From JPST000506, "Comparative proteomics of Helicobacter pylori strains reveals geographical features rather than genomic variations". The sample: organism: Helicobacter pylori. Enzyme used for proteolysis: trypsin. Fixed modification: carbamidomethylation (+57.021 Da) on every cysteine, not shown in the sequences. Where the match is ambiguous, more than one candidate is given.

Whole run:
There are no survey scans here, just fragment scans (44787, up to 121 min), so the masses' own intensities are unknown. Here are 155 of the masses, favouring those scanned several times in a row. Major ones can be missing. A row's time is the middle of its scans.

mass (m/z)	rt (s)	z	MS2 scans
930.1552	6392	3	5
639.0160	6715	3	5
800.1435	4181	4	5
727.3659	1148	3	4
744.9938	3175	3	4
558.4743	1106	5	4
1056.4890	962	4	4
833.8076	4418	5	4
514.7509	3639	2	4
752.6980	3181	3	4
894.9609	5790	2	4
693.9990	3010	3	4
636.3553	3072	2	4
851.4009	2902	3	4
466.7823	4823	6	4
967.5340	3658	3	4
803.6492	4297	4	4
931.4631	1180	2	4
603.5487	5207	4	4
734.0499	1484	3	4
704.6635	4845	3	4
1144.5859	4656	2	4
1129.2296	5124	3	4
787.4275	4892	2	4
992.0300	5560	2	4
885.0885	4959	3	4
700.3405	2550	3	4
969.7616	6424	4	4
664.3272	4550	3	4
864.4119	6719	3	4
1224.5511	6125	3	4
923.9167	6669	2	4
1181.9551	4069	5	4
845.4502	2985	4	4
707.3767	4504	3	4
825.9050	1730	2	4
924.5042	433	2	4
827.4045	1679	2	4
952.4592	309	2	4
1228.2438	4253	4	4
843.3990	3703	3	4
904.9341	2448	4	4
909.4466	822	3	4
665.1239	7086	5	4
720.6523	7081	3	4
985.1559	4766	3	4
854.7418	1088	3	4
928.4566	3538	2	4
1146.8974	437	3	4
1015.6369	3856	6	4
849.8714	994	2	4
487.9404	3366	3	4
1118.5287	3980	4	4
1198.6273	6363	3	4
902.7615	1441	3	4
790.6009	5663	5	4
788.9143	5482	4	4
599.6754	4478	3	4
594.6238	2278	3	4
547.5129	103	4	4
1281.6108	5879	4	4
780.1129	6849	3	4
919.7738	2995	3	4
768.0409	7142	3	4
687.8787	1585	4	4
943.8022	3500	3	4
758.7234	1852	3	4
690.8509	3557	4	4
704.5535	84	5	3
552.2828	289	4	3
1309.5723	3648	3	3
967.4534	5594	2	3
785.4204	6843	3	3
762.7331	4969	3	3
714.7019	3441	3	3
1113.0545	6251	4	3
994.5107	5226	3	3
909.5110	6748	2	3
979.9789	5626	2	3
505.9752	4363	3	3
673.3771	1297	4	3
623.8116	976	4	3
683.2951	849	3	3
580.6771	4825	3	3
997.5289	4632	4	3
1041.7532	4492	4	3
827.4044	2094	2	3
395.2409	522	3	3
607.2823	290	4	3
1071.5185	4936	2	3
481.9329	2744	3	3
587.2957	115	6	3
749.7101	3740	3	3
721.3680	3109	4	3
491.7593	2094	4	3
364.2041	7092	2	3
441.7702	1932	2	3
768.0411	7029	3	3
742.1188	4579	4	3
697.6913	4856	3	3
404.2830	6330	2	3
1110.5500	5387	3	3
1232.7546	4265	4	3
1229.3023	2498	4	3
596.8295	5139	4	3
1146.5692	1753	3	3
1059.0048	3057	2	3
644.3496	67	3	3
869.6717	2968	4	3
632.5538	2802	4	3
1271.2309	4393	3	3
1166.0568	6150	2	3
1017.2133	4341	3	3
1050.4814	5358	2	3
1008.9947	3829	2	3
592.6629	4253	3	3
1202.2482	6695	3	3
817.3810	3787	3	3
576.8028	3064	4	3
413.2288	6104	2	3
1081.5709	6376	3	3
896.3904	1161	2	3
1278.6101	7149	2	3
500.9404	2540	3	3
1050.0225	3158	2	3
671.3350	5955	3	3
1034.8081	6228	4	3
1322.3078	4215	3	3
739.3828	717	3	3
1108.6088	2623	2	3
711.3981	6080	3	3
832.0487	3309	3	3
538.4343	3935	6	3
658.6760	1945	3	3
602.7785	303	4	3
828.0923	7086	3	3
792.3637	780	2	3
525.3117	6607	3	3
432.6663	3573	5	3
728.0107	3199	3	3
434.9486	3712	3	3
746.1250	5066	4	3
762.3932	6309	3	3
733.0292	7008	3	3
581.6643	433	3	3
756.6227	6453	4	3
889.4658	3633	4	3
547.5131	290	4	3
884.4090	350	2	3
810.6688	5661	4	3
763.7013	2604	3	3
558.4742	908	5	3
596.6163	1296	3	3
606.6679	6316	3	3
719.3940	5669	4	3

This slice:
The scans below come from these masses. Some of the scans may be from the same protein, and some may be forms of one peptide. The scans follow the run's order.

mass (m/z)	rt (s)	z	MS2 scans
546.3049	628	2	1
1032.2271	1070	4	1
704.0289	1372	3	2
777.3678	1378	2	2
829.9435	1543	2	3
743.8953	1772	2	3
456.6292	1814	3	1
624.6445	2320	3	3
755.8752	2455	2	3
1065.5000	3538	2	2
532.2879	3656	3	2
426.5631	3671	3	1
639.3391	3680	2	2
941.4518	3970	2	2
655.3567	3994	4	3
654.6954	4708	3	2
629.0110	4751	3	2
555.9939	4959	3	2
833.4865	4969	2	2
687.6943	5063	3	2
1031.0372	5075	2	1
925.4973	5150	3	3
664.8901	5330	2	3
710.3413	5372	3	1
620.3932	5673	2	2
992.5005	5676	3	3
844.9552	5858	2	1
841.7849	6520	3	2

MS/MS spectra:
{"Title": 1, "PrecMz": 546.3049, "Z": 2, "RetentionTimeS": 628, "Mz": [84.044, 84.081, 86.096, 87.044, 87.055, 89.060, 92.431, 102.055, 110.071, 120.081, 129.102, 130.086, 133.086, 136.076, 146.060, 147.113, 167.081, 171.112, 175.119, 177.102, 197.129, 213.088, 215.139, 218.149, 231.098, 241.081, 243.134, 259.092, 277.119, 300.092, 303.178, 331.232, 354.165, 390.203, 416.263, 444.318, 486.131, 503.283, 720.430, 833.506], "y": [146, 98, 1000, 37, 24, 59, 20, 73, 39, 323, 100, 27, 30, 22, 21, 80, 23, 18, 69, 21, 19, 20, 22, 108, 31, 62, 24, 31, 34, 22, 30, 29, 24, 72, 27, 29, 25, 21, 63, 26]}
Putative peptide: EEIFELIAK (99%)
Labelled peaks: L/I immonium (86.096), F immonium (120.081), E-H2O immonium (84.044), y(2) (218.149), y(1)-H2O (129.102), K-NH3 immonium (84.081), y(1) (147.113), a(1) (102.055), internal-EIF (390.203), y(6) (720.430), b(2)-H2O (241.081), internal-FE (277.119), a(2) (231.098), b(2) (259.092), y(3) (331.232), y(4) (444.318), y(1)-NH3 (130.086), y(7) (833.506), internal-EI (243.134), b(3)-H2O (354.165), internal-EI-CO (215.139), internal-IFEL (503.283)

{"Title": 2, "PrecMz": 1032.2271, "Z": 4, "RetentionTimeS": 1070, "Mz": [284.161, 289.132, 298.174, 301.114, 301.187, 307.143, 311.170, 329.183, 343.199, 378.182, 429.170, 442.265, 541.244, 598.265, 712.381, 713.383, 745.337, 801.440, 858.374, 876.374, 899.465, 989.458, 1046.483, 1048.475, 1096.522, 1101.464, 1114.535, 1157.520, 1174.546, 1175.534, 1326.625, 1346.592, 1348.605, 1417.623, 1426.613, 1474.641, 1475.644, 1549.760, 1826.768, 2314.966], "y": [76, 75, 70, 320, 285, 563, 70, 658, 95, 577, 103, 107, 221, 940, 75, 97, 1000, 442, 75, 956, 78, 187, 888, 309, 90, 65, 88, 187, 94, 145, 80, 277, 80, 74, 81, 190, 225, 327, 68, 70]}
Putative peptide: SAAVLN[Deamidated]GVGEQSPDINQGVDREDGEIGAGDQGLMFGYACK (85%)
Labelled peaks: y(6) (745.337), y(7) (876.374), y(5) (598.265), y(9) (1046.483), b(4) (329.183), y(3) (378.182), y(2) (307.143), internal-GDQ (301.114), a(4) (301.187), y(12) (1346.592), y(14)+i (1475.644), y(4) (541.244), y(14) (1474.641), y(10)-NH3 (1157.520), y(8) (989.458), b(5) (442.265), b(8) (713.383), y(10) (1174.546), b(12)-H2O (1096.522), b(12) (1114.535), b(14) (1326.625), y(24)³⁺ (858.374), y(2)-H2O (289.132), y(13) (1417.623), b(4)-H2O (311.170)

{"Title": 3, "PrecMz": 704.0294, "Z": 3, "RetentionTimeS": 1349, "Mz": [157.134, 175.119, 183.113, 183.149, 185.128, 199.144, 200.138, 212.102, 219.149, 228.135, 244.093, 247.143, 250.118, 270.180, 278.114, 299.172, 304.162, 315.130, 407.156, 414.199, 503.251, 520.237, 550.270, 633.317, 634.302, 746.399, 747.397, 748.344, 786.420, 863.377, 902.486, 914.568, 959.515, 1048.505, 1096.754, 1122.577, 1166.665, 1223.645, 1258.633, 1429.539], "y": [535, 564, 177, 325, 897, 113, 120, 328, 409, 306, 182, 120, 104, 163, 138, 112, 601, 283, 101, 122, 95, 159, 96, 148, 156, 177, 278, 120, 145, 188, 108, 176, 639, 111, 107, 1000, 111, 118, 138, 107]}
Putative peptide: IALNYGADAVYGGVSHFSLR (90%)
Labelled peaks: y(10) (1122.577), b(2) (185.128), y(9) (959.515), y(1) (175.119), a(2) (157.134), internal-GADA (315.130), internal-GAD (244.093), y(6) (746.399), internal-YGG (278.114), internal-ALN (299.172), y(8) (902.486), internal-YGAD (407.156)

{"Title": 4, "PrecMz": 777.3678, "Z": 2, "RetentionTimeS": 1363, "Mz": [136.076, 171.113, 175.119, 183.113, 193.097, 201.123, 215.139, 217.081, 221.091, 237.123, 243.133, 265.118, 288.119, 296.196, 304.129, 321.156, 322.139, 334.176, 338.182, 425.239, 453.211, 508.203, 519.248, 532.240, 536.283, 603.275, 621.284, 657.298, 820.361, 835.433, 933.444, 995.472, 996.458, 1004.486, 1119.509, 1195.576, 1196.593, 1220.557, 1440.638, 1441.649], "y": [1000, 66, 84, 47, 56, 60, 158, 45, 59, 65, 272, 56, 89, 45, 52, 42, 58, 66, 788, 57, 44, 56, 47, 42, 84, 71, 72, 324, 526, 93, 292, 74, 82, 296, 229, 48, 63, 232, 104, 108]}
Putative peptide: IGYTDALYGFDYR (99%)
Labelled peaks: Y immonium (136.076), y(2) (338.182), y(6) (820.361), y(5) (657.298), y(8) (1004.486), y(7) (933.444), y(10) (1220.557), y(9) (1119.509), y(12)+i (1441.649), y(12) (1440.638), internal-TDA (288.119), y(1) (175.119), b(6) (621.284), b(6)-H2O (603.275), b(3) (334.176), b(2) (171.113), internal-YT-CO (237.123), internal-GY (221.091), internal-GYT (322.139), internal-YT (265.118), internal-GY-CO (193.097), internal-GYT-H2O (304.129), internal-TD (217.081), y(3) (453.211), y(2)-NH3 (321.156), b(5)-H2O (532.240)

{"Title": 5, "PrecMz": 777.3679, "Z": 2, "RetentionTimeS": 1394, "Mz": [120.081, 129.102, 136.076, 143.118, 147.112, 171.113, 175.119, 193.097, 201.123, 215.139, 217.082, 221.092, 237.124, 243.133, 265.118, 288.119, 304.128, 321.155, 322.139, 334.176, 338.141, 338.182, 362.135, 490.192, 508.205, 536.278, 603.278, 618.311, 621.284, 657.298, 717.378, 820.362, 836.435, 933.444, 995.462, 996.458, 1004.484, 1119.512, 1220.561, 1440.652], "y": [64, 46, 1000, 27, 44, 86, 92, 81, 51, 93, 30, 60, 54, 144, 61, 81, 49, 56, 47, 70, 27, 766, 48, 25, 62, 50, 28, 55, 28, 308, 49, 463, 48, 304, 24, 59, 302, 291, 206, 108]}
Same precursor as scan 4. The peaks in common include that scan's y(2), y(5), y(6), y(7), y(8), y(9), y(10) and y(12).
Putative peptide: IGYTDALYGFDYR (99%)
Labelled peaks: Y immonium (136.076), y(2) (338.182), y(6) (820.362), y(5) (657.298), y(7) (933.444), y(8) (1004.484), y(9) (1119.512), y(10) (1220.561), y(12) (1440.652), y(1) (175.119), b(2) (171.113), internal-GY-CO (193.097), internal-TDA (288.119), b(3) (334.176), F immonium (120.081), internal-YT (265.118), internal-GY (221.092), y(2)-NH3 (321.155), internal-YT-CO (237.124), internal-GYT-H2O (304.128), internal-GYT (322.139), internal-TD (217.082), b(6) (621.284), b(6)-H2O (603.278), a(2) (143.118)

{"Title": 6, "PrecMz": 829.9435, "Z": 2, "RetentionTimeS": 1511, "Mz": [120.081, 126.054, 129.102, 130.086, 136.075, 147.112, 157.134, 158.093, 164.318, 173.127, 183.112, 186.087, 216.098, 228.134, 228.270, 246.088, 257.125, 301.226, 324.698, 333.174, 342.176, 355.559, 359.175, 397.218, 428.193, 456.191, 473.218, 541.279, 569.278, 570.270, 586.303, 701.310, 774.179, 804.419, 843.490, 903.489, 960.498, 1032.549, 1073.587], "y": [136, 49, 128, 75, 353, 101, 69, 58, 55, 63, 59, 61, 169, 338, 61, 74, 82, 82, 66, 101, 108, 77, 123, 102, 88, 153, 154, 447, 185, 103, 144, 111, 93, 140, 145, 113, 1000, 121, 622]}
Putative peptide: GGLNMLLGVQTDEALK (99%)
Labelled peaks: y(9) (960.498), y(10) (1073.587), b(3) (228.134), b(6)-NH3 (569.278), b(5) (473.218), b(5)-NH3 (456.191), b(6) (586.303), y(7) (804.419), y(1)-H2O (129.102), internal-LNM (359.175), y(8) (903.489), b(4) (342.176), y(1) (147.112), y(1)-NH3 (130.086), internal-NM (246.088)

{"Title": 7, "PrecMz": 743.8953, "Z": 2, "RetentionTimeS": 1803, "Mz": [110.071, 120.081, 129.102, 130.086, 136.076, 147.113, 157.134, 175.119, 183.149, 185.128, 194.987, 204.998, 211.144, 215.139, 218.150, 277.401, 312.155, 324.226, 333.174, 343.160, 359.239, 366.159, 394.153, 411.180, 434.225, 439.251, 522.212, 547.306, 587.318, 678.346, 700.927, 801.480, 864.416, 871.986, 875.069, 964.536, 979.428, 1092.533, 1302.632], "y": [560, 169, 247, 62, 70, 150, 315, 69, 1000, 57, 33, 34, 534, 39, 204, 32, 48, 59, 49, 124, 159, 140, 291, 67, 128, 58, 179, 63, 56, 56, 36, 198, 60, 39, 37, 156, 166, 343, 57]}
Putative peptide: AIPILDGEMLTDAK (99%)
Labelled peaks: y(10) (1092.533), a(2) (157.134), y(1)-H2O (129.102), y(2) (218.150), y(9) (979.428), y(1) (147.113), y(4) (434.225), y(5) (547.306), y(1)-NH3 (130.086), y(8) (864.416), internal-IPI (324.226), internal-PILD (439.251), b(2) (185.128), y(12) (1302.632), y(6) (678.346), y(3) (333.174)

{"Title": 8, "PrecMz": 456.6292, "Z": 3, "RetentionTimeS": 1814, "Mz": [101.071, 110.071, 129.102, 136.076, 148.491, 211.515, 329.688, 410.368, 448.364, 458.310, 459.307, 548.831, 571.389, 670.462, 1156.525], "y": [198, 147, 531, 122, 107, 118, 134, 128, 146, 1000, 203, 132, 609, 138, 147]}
Putative peptide: KNTILQVIGIIR (90%)
Labelled peaks: y(4) (458.310), y(5) (571.389), y(4)+i (459.307), Q immonium (101.071), y(6) (670.462)

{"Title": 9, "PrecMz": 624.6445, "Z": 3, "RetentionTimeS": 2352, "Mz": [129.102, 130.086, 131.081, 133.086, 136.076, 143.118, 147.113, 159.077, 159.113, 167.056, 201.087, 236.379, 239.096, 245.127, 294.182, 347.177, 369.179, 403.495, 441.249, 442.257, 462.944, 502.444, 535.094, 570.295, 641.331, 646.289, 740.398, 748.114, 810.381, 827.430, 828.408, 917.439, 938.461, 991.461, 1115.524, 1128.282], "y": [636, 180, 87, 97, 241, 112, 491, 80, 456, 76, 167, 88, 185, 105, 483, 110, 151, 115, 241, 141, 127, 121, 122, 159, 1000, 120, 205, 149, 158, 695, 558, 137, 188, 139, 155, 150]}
Putative peptide: FPTPNTTSAQSVAEFFK (99%)
Labelled peaks: y(5) (641.331), y(7) (827.430), y(1)-H2O (129.102), y(1) (147.113), y(2) (294.182), y(3) (441.249), y(6) (740.398), y(8)-NH3 (938.461), y(1)-NH3 (130.086), internal-AE (201.087), y(4) (570.295), y(3)+i (442.257), b(9) (917.439), b(2) (245.127), internal-SA-CO (131.081), internal-SA (159.077)

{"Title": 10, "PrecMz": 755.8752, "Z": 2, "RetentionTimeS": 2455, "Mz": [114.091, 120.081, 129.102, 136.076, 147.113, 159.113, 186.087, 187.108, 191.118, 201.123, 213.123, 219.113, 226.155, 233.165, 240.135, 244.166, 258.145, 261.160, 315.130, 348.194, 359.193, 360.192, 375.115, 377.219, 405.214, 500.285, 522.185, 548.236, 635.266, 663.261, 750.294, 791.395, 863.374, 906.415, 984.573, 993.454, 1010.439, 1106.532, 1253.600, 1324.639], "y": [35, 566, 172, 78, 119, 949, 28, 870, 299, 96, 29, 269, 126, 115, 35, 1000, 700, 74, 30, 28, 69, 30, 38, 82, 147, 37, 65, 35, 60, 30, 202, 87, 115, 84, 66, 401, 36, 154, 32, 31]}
Putative peptide: SVAFLSDGDFLDPK (99%)
Labelled peaks: y(2) (244.166), a(2) (159.113), b(2) (187.108), b(3) (258.145), F immonium (120.081), y(9) (993.454), internal-AF-CO (191.118), internal-AF (219.113), y(1)-H2O (129.102), y(10) (1106.532), b(4) (405.214), y(2)-H2O (226.155), y(1) (147.113), internal-FL-CO (233.165), internal-LS (201.123), y(7) (791.395), y(8) (906.415), a(4) (377.219), internal-FL (261.160), y(3) (359.193), internal-SDGD (375.115), b(5)-H2O (500.285), b(3)-H2O (240.135), y(11) (1253.600), y(12) (1324.639), y(3)+i (360.192), internal-FLS (348.194)

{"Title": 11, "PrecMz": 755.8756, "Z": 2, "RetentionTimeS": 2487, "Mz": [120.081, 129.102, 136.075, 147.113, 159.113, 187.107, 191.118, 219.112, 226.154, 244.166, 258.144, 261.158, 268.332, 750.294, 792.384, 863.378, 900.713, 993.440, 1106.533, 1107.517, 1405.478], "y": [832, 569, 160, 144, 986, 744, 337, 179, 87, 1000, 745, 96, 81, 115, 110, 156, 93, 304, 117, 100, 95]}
The same precursor as scan 10. Recurring here: scan 10's b(2), b(3), y(1), y(2), y(9) and y(10).
Putative peptide: SVAFLSDGDFLDPK (90%)
Labelled peaks: y(2) (244.166), a(2) (159.113), F immonium (120.081), b(3) (258.144), b(2) (187.107), y(1)-H2O (129.102), internal-AF-CO (191.118), y(9) (993.440), internal-AF (219.112), y(1) (147.113), y(10) (1106.533), internal-FL (261.158), y(2)-H2O (226.154)

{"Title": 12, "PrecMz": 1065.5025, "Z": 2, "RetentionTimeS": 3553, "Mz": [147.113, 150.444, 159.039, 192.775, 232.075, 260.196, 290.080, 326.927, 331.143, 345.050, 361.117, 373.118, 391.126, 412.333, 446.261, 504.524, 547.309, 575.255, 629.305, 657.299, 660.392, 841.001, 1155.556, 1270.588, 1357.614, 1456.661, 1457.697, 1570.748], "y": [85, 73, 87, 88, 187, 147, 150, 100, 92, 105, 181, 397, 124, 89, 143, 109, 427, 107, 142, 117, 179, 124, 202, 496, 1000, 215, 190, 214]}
Putative peptide: VACETLVSN[Deamidated]GFCMITGELK (98%)
Labelled peaks: y(12) (1357.614), y(11) (1270.588), y(5) (547.309), internal-CET-H2O (373.118), y(10) (1155.556), internal-AC (232.075), internal-ACE (361.117), y(6) (660.392), internal-CE (290.080), y(2) (260.196), y(4) (446.261), internal-CET (391.126), b(3) (331.143), y(1) (147.113)

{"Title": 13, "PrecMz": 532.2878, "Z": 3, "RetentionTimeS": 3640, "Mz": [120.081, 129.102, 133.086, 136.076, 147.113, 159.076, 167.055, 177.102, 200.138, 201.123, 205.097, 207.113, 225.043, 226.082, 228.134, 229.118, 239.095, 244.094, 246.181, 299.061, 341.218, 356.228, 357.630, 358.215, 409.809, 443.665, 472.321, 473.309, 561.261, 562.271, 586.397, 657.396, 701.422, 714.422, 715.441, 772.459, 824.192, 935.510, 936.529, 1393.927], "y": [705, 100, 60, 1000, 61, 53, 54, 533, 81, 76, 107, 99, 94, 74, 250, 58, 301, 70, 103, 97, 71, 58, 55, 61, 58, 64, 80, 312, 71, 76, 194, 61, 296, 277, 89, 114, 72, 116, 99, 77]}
Putative peptide: GFENLVYADIVQVK (99%)
Labelled peaks: Y immonium (136.076), F immonium (120.081), a(2) (177.102), y(4) (473.309), y(6) (701.422), internal-NL (228.134), y(5) (586.397), y(8) (935.510), y(7) (772.459), b(2) (205.097), y(2) (246.181), y(1)-H2O (129.102), y(8)+i (936.529), internal-NL-CO (200.138), internal-DI-CO (201.123), internal-EN-H2O (226.082), internal-IVQ (341.218), b(5) (561.261), internal-EN (244.094), y(1) (147.113), internal-DI (229.118), y(3)-H2O (356.228)

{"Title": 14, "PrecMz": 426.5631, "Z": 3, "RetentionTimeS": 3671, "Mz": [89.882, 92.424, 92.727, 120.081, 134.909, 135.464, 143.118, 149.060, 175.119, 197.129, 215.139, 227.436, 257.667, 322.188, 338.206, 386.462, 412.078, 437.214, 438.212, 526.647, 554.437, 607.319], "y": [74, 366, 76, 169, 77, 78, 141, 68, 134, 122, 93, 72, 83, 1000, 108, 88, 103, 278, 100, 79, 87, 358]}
Putative peptide: EILSDLGLDFR (90%)
Labelled peaks: y(2) (322.188), y(5) (607.319), y(3) (437.214), F immonium (120.081), y(1) (175.119), b(3)-H2O (338.206), y(3)+i (438.212), a(2) (215.139)

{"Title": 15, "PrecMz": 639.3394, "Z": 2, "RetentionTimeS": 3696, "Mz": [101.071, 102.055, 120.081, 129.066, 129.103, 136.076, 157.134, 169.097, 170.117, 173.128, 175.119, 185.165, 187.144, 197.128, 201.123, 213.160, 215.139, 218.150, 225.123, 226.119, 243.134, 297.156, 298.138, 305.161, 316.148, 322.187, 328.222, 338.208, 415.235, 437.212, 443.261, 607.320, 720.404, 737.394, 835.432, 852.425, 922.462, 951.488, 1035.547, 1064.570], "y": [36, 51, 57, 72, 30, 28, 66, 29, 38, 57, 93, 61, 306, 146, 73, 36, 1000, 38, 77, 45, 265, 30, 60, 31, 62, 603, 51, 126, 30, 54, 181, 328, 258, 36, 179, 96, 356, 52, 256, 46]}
Same neutral mass as scan 14, in a different charge state and at about the same time. Shared peaks include that scan's y(1), y(2), y(3) and y(5).
Putative peptide: EILSDLGLDFR (99%)
Labelled peaks: a(2) (215.139), y(2) (322.187), y(8) (922.462), y(5) (607.320), b(2) (243.134), y(6) (720.404), y(9) (1035.547), y(7) (835.432), b(3)-H2O (338.208), y(1) (175.119), b(2)-H2O (225.123), internal-LS (201.123), internal-LSD (316.148), internal-LSD-H2O (298.138), F immonium (120.081), internal-LS-CO (173.128), y(3) (437.212), a(3) (328.222), a(1) (102.055), y(2)-NH3 (305.161)

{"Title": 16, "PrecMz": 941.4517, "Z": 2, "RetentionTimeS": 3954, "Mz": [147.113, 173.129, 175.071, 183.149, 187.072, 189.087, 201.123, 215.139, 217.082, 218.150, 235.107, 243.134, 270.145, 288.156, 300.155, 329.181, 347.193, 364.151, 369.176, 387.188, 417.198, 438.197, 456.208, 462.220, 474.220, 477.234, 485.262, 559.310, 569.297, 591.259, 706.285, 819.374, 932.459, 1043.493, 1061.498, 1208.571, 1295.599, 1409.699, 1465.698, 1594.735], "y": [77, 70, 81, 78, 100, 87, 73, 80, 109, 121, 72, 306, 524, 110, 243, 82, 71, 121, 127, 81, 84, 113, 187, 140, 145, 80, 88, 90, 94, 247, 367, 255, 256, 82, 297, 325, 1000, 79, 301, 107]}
Putative peptide: SSLEGISFELLDEDEAK (99%)
Labelled peaks: y(11) (1295.599), b(3)-H2O (270.145), y(6) (706.285), y(10) (1208.571), internal-LE (243.134), y(13) (1465.698), y(9) (1061.498), y(8) (932.459), y(7) (819.374), y(5) (591.259), internal-LEG (300.155), b(5)-H2O (456.208), b(5) (474.220), y(4) (462.220), y(2) (218.150), internal-SFE (364.151), b(3) (288.156), y(14) (1594.735), internal-EG (187.072), b(6)-H2O (569.297), b(4) (417.198), y(3)-H2O (329.181), y(9)-H2O (1043.493), internal-SLEG (387.188), b(2) (175.071), internal-LE-CO (215.139), internal-ISFE (477.234), y(1) (147.113), y(2)-NH3 (201.123), internal-SF (235.107), y(3) (347.193)

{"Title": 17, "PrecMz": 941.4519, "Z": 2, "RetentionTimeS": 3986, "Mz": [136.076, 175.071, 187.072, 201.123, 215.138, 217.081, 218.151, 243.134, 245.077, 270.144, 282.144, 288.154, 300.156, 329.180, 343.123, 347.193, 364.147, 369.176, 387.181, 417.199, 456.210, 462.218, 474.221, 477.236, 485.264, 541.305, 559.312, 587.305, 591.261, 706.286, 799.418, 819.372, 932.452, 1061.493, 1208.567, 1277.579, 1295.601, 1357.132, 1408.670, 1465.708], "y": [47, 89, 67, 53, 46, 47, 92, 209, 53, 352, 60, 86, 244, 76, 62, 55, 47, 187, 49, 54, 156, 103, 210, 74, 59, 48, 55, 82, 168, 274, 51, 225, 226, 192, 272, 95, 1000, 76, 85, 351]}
Same precursor as scan 16. The peaks in common include that scan's y(5), y(6), y(7), y(8), y(9), y(10), y(11) and y(13).
Putative peptide: SSLEGISFELLDEDEAK (99%)
Labelled peaks: y(11) (1295.601), b(3)-H2O (270.144), y(13) (1465.708), y(6) (706.286), y(10) (1208.567), internal-LEG (300.156), y(8) (932.452), y(7) (819.372), b(5) (474.221), internal-LE (243.134), y(9) (1061.493), y(5) (591.261), b(5)-H2O (456.210), y(4) (462.218), y(11)-H2O (1277.579), y(2) (218.151), b(2) (175.071), b(3) (288.154), y(12) (1408.670), b(6) (587.305), y(3)-H2O (329.180), internal-ISFE (477.236), internal-EG (187.072), internal-LEG-H2O (282.144), a(6) (559.312), y(3) (347.193), b(4) (417.199), y(2)-NH3 (201.123), internal-DE (245.077), internal-SLEG (387.181), internal-SFE (364.147), internal-DE-CO (217.081), internal-LE-CO (215.138)

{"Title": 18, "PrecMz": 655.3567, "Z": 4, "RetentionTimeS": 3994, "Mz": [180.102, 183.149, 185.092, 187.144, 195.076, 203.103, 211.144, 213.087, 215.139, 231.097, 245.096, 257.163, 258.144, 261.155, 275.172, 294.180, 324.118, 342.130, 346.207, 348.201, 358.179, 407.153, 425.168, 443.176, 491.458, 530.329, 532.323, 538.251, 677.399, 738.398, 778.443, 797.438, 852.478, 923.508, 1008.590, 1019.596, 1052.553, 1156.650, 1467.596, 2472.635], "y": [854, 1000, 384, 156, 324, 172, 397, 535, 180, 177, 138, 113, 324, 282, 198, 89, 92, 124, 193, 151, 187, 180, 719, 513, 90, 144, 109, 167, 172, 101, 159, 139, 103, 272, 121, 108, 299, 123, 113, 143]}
Putative peptide: ETETLM[Oxidation]PLPIHLAHQLTFALAQK (85%)
Labelled peaks: b(2)-H2O (213.087), b(4)-H2O (443.176), y(2)-NH3 (258.144), y(2) (275.172), y(3) (346.207), internal-LM[Oxidation]P (358.179), b(2) (231.097), a(2) (203.103), y(6) (677.399), y(7) (778.443), internal-PIH (348.201), y(5) (530.329), b(3)-H2O (342.130), y(10) (1156.650), y(2)-H2O (257.163), internal-PIHLA (532.323), y(9) (1019.596)

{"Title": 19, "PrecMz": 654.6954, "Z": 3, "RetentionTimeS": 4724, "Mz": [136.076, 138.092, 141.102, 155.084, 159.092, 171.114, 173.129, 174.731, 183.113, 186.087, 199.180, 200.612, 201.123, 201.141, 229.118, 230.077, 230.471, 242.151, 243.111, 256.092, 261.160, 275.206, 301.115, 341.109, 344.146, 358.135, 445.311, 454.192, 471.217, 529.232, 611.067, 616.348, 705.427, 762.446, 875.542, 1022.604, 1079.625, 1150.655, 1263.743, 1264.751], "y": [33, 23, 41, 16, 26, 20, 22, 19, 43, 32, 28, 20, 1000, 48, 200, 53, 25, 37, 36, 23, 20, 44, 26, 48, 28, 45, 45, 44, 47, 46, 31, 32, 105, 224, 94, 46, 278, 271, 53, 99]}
Putative peptide: DLDNAGLIAGFIGPYGLKK (99%)
Labelled peaks: a(2) (201.123), y(10) (1079.625), y(11) (1150.655), y(7) (762.446), b(2) (229.118), y(6) (705.427), y(8) (875.542), y(12) (1263.743), internal-DN (230.077), y(9) (1022.604), b(5) (529.232), internal-DNAG (358.135), y(4) (445.311), y(2) (275.206), internal-AGL (242.151), internal-NAG (243.111), Y immonium (136.076), internal-NA (186.087), y(18)³⁺ (616.348), b(3) (344.146), internal-DNA (301.115), internal-FI (261.160), internal-GL (171.114), internal-GP (155.084)

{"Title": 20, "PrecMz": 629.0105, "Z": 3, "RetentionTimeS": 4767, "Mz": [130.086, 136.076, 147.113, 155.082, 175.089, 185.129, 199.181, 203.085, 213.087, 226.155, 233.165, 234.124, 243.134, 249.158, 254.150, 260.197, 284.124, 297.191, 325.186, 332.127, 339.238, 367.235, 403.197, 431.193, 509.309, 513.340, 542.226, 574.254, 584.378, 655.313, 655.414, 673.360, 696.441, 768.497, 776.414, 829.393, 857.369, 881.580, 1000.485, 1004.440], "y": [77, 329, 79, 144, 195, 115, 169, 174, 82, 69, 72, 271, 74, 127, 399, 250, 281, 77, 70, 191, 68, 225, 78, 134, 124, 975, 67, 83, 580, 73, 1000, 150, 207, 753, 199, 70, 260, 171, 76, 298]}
Putative peptide: MAELEPDAFIIAAPGVIK (99%)
Labelled peaks: y(7) (655.414), y(5) (513.340), y(8) (768.497), y(6) (584.378), internal-PGV (254.150), b(9) (1004.440), internal-PDA (284.124), b(8) (857.369), y(2) (260.197), internal-PGVI (367.235), a(2) (175.089), b(3) (332.127), b(2) (203.085), y(9) (881.580), internal-PG (155.082), internal-PDAF (431.193), internal-IA (185.129), b(5) (574.254), internal-PD (213.087), y(1) (147.113), y(1)-NH3 (130.086), internal-EL (243.134), internal-APGV (325.186)

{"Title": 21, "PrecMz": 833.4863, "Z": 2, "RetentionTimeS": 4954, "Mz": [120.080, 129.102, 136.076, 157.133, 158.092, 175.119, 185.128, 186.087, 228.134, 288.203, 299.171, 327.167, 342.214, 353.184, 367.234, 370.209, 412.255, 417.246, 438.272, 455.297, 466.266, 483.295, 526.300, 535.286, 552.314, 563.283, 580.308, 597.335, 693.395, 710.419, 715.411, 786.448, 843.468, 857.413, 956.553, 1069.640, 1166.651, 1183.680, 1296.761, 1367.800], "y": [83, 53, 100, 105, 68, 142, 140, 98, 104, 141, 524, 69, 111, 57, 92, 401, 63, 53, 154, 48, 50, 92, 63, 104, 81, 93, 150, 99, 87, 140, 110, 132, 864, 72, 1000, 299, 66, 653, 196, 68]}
Putative peptide: ALNALNIIGANALELR (50%); else ALNALNLLGANALELR (50%)
These differ only by I and L, which have the same mass.
Labelled peaks (best match): y(9) (956.553), y(8) (843.468), y(11) (1183.680), b(3) (299.171), b(4) (370.209), y(10) (1069.640), y(12) (1296.761), b(6)-NH3 (580.308), y(1) (175.119), y(2) (288.203), b(2) (185.128), b(7) (710.419), y(7) (786.448), a(4) (342.214), y(6) (715.411), a(2) (157.133), internal-LN (228.134), b(6) (597.335), internal-NA (186.087), b(5) (483.295), b(7)-NH3 (693.395), y(1)-NH3 (158.092), y(13) (1367.800), y(11)-NH3 (1166.651), internal-LNAL (412.255), b(4)-NH3 (353.184), y(3) (417.246), b(5)-NH3 (466.266), a(5) (455.297)

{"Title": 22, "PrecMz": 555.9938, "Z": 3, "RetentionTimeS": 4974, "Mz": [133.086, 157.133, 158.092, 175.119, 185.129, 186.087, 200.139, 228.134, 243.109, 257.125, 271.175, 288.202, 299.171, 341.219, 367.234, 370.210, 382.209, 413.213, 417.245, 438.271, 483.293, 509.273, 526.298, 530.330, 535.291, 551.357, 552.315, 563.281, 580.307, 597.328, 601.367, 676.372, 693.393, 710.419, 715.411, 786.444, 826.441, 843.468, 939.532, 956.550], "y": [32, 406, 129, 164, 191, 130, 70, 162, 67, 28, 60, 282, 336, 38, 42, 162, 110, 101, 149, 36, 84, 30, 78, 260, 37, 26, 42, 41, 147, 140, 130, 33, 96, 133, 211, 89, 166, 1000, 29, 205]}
Putative peptide: ALNALNIIGANALELR (50%); else ALNALNLLGANALELR (50%)
These differ only by I and L, which have the same mass.
Labelled peaks (best match): y(8) (843.468), a(2) (157.133), b(3) (299.171), y(2) (288.202), y(4) (530.330), y(6) (715.411), y(9) (956.550), b(2) (185.129), y(8)-NH3 (826.441), y(1) (175.119), internal-LN (228.134), b(4) (370.210), y(3) (417.245), b(6)-NH3 (580.307), b(6) (597.328), b(7) (710.419), y(5) (601.367), internal-NA (186.087), y(1)-NH3 (158.092), internal-NALN (413.213), b(7)-NH3 (693.393), y(7) (786.444), b(5) (483.293), internal-LN-CO (200.139), internal-GAN (243.109), a(3) (271.175), internal-LNI (341.219), y(9)-NH3 (939.532), internal-ANA (257.125)

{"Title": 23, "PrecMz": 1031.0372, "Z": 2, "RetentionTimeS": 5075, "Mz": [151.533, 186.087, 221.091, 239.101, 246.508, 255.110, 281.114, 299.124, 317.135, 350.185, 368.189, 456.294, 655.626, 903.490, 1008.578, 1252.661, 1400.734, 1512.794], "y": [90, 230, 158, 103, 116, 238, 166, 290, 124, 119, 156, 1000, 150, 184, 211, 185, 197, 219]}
Putative peptide: NASLYLFDEPVAGIDPIAR (90%)
Labelled peaks: y(4) (456.294), b(3)-H2O (255.110), b(2) (186.087), y(14) (1512.794), y(10) (1008.578), y(12) (1252.661), b(4)-H2O (368.189)

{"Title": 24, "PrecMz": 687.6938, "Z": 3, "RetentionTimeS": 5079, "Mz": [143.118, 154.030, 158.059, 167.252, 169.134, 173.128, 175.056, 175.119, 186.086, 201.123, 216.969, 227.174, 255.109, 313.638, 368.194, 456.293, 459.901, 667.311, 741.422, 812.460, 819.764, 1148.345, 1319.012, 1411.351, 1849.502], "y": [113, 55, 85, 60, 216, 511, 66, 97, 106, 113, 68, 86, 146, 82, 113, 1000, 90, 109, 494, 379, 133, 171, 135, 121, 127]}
Putative peptide: NASLYLFDEPVAGIDPIAR (90%)
Labelled peaks: y(4) (456.293), internal-SL-CO (173.128), y(7) (741.422), y(8) (812.460), b(3)-H2O (255.109), b(4)-H2O (368.194), internal-SL (201.123), b(2) (186.086), y(1) (175.119)

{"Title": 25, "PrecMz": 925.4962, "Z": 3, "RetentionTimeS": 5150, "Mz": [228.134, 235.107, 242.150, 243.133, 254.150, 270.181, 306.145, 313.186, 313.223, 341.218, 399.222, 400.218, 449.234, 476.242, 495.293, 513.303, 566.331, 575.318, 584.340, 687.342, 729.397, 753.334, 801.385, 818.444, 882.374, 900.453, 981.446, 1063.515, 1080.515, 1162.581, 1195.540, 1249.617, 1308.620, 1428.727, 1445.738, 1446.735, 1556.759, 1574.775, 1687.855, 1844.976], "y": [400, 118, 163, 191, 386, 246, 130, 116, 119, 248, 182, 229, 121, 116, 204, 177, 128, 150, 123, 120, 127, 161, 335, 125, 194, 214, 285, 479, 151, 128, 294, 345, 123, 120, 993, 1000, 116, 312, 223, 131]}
Putative peptide: ATVQLAYAIGVIEPVSVYVNTHNTSK (99%)
Labelled peaks: y(13)+i (1446.735), y(13) (1445.738), y(9) (1063.515), internal-VQ (228.134), b(3)-H2O (254.150), y(11) (1249.617), y(7) (801.385), y(14) (1574.775), internal-VQL (341.218), internal-IGV (270.181), b(4) (400.218), y(15) (1687.855), y(8) (900.453), b(5)-H2O (495.293), internal-IE (243.133), internal-GVIE (399.222), b(5) (513.303), internal-QL (242.150), internal-AYA (306.145), y(10) (1162.581), b(6)-H2O (566.331), b(7)-H2O (729.397), b(8) (818.444), b(6) (584.340), y(4) (449.234), y(6) (687.342), internal-AY (235.107), internal-QLAY (476.242), y(14)-H2O (1556.759), internal-QLA (313.186)

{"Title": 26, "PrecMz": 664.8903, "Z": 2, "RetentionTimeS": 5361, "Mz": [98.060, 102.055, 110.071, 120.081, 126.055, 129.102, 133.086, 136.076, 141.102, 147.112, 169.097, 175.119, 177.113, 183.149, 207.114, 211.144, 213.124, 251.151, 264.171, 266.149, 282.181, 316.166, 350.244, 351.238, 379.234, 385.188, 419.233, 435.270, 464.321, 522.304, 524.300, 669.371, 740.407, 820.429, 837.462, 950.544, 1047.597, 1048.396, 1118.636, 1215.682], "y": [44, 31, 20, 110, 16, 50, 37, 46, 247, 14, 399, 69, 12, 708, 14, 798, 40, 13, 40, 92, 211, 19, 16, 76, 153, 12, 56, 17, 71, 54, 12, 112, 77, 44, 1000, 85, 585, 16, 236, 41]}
Putative peptide: LPAPLPAFSFLR (99%)
Labelled peaks: y(7) (837.462), b(2) (211.144), a(2) (183.149), y(9) (1047.597), internal-PA (169.097), internal-PA-CO (141.102), y(10) (1118.636), b(3) (282.181), b(4) (379.234), y(5) (669.371), F immonium (120.081), internal-PAP (266.149), y(8) (950.544), y(6) (740.407), a(4) (351.238), y(1) (175.119), y(7)²⁺ (419.233), y(4) (522.304), y(7)-NH3 (820.429), y(11) (1215.682), b(3)-H2O (264.171), internal-PAF (316.166), y(3) (435.270), y(9)²⁺ (524.300)

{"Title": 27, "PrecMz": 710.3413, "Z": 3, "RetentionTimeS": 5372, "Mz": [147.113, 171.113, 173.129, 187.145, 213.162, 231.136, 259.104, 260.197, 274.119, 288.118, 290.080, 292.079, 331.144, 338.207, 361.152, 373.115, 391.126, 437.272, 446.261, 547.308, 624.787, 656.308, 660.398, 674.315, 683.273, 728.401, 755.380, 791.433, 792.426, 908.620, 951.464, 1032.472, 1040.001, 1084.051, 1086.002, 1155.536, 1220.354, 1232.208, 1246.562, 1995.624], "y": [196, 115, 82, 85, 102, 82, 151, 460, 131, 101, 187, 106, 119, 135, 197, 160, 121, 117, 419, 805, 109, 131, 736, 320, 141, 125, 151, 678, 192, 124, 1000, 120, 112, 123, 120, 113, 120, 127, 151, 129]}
Relative to scan 12, the neutral mass is about 0.99 Da lighter. Shared peaks include that scan's b(3), y(1), y(2), y(4), y(5) and y(6).
Putative peptide: VACETLVSNGFCMITGELK (99%)
Labelled peaks: y(8) (951.464), y(5) (547.308), y(6) (660.398), y(7) (791.433), y(2) (260.197), y(4) (446.261), b(6) (674.315), y(1) (147.113), y(7)+i (792.426), internal-CE (290.080), internal-CET-H2O (373.115), b(7)-H2O (755.380), internal-SNG (259.104), b(6)-H2O (656.308), internal-CET (391.126), b(3) (331.144), b(2) (171.113), internal-CM (292.079), internal-LV (213.162), internal-TGE (288.118)

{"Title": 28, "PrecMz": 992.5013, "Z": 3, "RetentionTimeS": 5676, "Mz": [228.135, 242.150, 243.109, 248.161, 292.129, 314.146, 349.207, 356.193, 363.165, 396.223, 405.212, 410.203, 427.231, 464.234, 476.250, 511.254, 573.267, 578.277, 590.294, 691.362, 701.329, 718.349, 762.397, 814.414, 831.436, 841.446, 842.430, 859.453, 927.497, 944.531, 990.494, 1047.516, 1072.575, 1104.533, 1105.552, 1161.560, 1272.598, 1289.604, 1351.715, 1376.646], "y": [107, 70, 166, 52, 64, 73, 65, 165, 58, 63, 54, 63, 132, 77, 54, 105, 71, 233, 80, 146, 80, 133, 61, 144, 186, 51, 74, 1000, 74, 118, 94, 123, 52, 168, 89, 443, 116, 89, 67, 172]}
Putative peptide: LNQAYQIIQTALNQSQGGGMPALNDTTK (99%)
Labelled peaks: y(8) (859.453), y(12) (1161.560), y(5) (578.277), b(7) (831.436), y(14) (1376.646), y(11) (1104.533), internal-NQ (243.109), b(3) (356.193), y(6) (691.362), b(7)-NH3 (814.414), b(6) (718.349), b(4) (427.231), y(10) (1047.516), b(8) (944.531), y(13)-NH3 (1272.598), b(2) (228.135), internal-PALND (511.254), y(9) (990.494), y(11)+i (1105.552), y(13) (1289.604), b(5) (590.294), b(6)-NH3 (701.329), y(4) (464.234), b(8)-NH3 (927.497), y(8)-NH3 (842.430), internal-NQA (314.146), b(5)-NH3 (573.267), internal-QI (242.150), y(3) (349.207), internal-YQ (292.129), internal-PALN (396.223), b(4)-NH3 (410.203), y(7) (762.397), internal-QAY (363.165), internal-AYQI (476.250), internal-YQI (405.212), y(2) (248.161), b(9) (1072.575), y(8)-H2O (841.446)

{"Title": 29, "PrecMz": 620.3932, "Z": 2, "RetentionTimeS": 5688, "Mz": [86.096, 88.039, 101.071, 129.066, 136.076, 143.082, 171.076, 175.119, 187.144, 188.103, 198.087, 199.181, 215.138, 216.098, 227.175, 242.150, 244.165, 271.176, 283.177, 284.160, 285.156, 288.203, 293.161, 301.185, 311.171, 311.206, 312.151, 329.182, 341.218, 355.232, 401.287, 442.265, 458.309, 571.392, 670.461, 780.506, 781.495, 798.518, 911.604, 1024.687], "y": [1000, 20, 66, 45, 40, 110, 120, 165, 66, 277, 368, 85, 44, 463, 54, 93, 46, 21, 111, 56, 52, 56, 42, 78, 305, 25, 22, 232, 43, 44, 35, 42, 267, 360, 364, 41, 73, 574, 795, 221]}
Against scan 8, this peptide measures about 128.09 Da lighter. Recurring here: that scan's y(4), y(5) and y(6).
Putative peptide: NTILQVIGIIR (99%)
Labelled peaks: L/I immonium (86.096), y(8) (911.604), y(7) (798.518), b(2) (216.098), b(2)-H2O (198.087), y(6) (670.461), y(5) (571.392), b(3)-H2O (311.171), a(2) (188.103), y(4) (458.309), b(3) (329.182), y(9) (1024.687), y(1) (175.119), internal-LQ (242.150), internal-IL-CO (199.181), a(3) (301.185), y(7)-NH3 (781.495), internal-TI-CO (187.144), Q immonium (101.071), y(2) (288.203), internal-IL (227.175), internal-TI (215.138), internal-ILQ (355.232), internal-LQV (341.218), b(4) (442.265), y(3) (401.287), b(3)-NH3 (312.151), y(2)-NH3 (271.176)

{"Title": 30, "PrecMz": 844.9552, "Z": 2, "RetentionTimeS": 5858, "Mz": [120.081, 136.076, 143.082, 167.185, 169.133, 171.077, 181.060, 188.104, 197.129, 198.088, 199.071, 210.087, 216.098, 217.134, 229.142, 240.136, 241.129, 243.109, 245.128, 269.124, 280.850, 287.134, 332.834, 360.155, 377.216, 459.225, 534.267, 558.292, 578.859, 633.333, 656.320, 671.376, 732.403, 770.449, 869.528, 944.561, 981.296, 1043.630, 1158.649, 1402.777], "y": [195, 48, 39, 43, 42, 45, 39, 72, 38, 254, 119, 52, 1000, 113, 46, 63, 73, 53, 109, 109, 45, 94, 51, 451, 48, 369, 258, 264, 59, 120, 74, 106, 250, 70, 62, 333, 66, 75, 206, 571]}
Putative peptide: NTAPFDVVIVVSNWK (99%)
Labelled peaks: b(2) (216.098), y(12) (1402.777), internal-PFD (360.155), internal-PFDV (459.225), y(8) (944.561), internal-PFDVV (558.292), y(4) (534.267), b(2)-H2O (198.088), y(6) (732.403), y(10) (1158.649), F immonium (120.081), y(5) (633.333), b(2)-NH3 (199.071), internal-PF-CO (217.134), internal-PF (245.128), b(3)-H2O (269.124), internal-PFDVVI (671.376), b(3) (287.134), y(9) (1043.630), a(2) (188.104)

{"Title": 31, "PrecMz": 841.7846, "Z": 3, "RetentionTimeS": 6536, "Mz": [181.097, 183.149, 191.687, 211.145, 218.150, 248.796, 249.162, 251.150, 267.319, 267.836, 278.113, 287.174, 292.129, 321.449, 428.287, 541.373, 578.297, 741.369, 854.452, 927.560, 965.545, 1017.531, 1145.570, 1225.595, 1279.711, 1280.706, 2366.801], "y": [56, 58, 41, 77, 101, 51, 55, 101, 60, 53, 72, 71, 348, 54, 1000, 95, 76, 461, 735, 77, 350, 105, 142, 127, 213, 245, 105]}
Putative peptide: HLAQAGYIYQVGSGIYNFLPLAK (99%)
Labelled peaks: y(4) (428.287), b(8) (854.452), b(7) (741.369), y(8) (965.545), internal-YQ (292.129), y(12)+i (1280.706), y(12) (1279.711), b(10) (1145.570), y(2) (218.150), b(2) (251.150), y(5) (541.373), internal-LP (211.145), b(6) (578.297), internal-YN (278.113), internal-LP-CO (183.149)

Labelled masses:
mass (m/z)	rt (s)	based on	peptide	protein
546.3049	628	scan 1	EEIFELIAK	ABC transporter ATP-binding protein (A0AB73QMV4)
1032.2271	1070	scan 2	SAAVLN[Deamidated]GVGEQSPDINQGVDREDGEIGAGDQGLMFGYACK	metK
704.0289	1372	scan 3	IALNYGADAVYGGVSHFSLR	trhP
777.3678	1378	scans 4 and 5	IGYTDALYGFDYR	metK
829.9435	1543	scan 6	GGLNMLLGVQTDEALK	secD
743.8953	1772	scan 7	AIPILDGEMLTDAK	secD
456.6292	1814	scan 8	KNTILQVIGIIR	secD
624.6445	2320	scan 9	FPTPNTTSAQSVAEFFK	proS
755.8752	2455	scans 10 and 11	SVAFLSDGDFLDPK	ABC transporter ATP-binding protein (A0AB73QMV4)
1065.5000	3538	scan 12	VACETLVSN[Deamidated]GFCMITGELK	metK
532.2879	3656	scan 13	GFENLVYADIVQVK	proS
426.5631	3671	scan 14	EILSDLGLDFR	proS
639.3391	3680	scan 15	EILSDLGLDFR	proS
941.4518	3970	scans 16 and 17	SSLEGISFELLDEDEAK	a variant or close relative of secD
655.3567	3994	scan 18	ETETLM[Oxidation]PLPIHLAHQLTFALAQK	metK
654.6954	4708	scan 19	DLDNAGLIAGFIGPYGLKK	a variant or close relative of proS
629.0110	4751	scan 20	MAELEPDAFIIAAPGVIK	trhP
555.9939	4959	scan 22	ALNALNIIGANALELR (I or L uncertain)	proS
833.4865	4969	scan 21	ALNALNIIGANALELR (I or L uncertain)	proS
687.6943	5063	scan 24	NASLYLFDEPVAGIDPIAR	ABC transporter ATP-binding protein (A0AB73QMV4)
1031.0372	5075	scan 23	NASLYLFDEPVAGIDPIAR	ABC transporter ATP-binding protein (A0AB73QMV4)
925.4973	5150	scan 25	ATVQLAYAIGVIEPVSVYVNTHNTSK	a variant or close relative of metK
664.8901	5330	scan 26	LPAPLPAFSFLR	trhP
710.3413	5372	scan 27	VACETLVSNGFCMITGELK	metK
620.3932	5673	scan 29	NTILQVIGIIR	secD
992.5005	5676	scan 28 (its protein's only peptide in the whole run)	LNQAYQIIQTALNQSQGGGMPALNDTTK	Outer membrane protein (A0A438PSU6) (rests on one peptide)
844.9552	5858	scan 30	NTAPFDVVIVVSNWK	proS
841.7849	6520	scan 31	HLAQAGYIYQVGSGIYNFLPLAK	proS

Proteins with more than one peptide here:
- Scans 1, 10, 11, 23 and 24: 3 peptides of ABC transporter ATP-binding protein (BB451_07675, A0AB73QMV4). These scans cover residues 73-86 and 143-170 of its 228 residues.
- Scans 2, 4, 5, 12, 18, 25 and 27: 5 peptides of S-adenosylmethionine synthase (metK, P56460) or of its close relatives.
- Scans 3, 20 and 26: 3 peptides of tRNA hydroxylation protein P (trhP, Q9ZMR3). These scans cover residues 18-37, 86-103 and 406-417 of its 422 residues.
- Scans 6, 7, 8, 16, 17 and 29: 5 peptides of Protein translocase subunit SecD (secD, O26074) or of its close relatives.
- Scans 9, 13, 14, 15, 19, 21, 22, 30 and 31: 7 peptides of Proline--tRNA ligase (proS, P56124) or of its close relatives.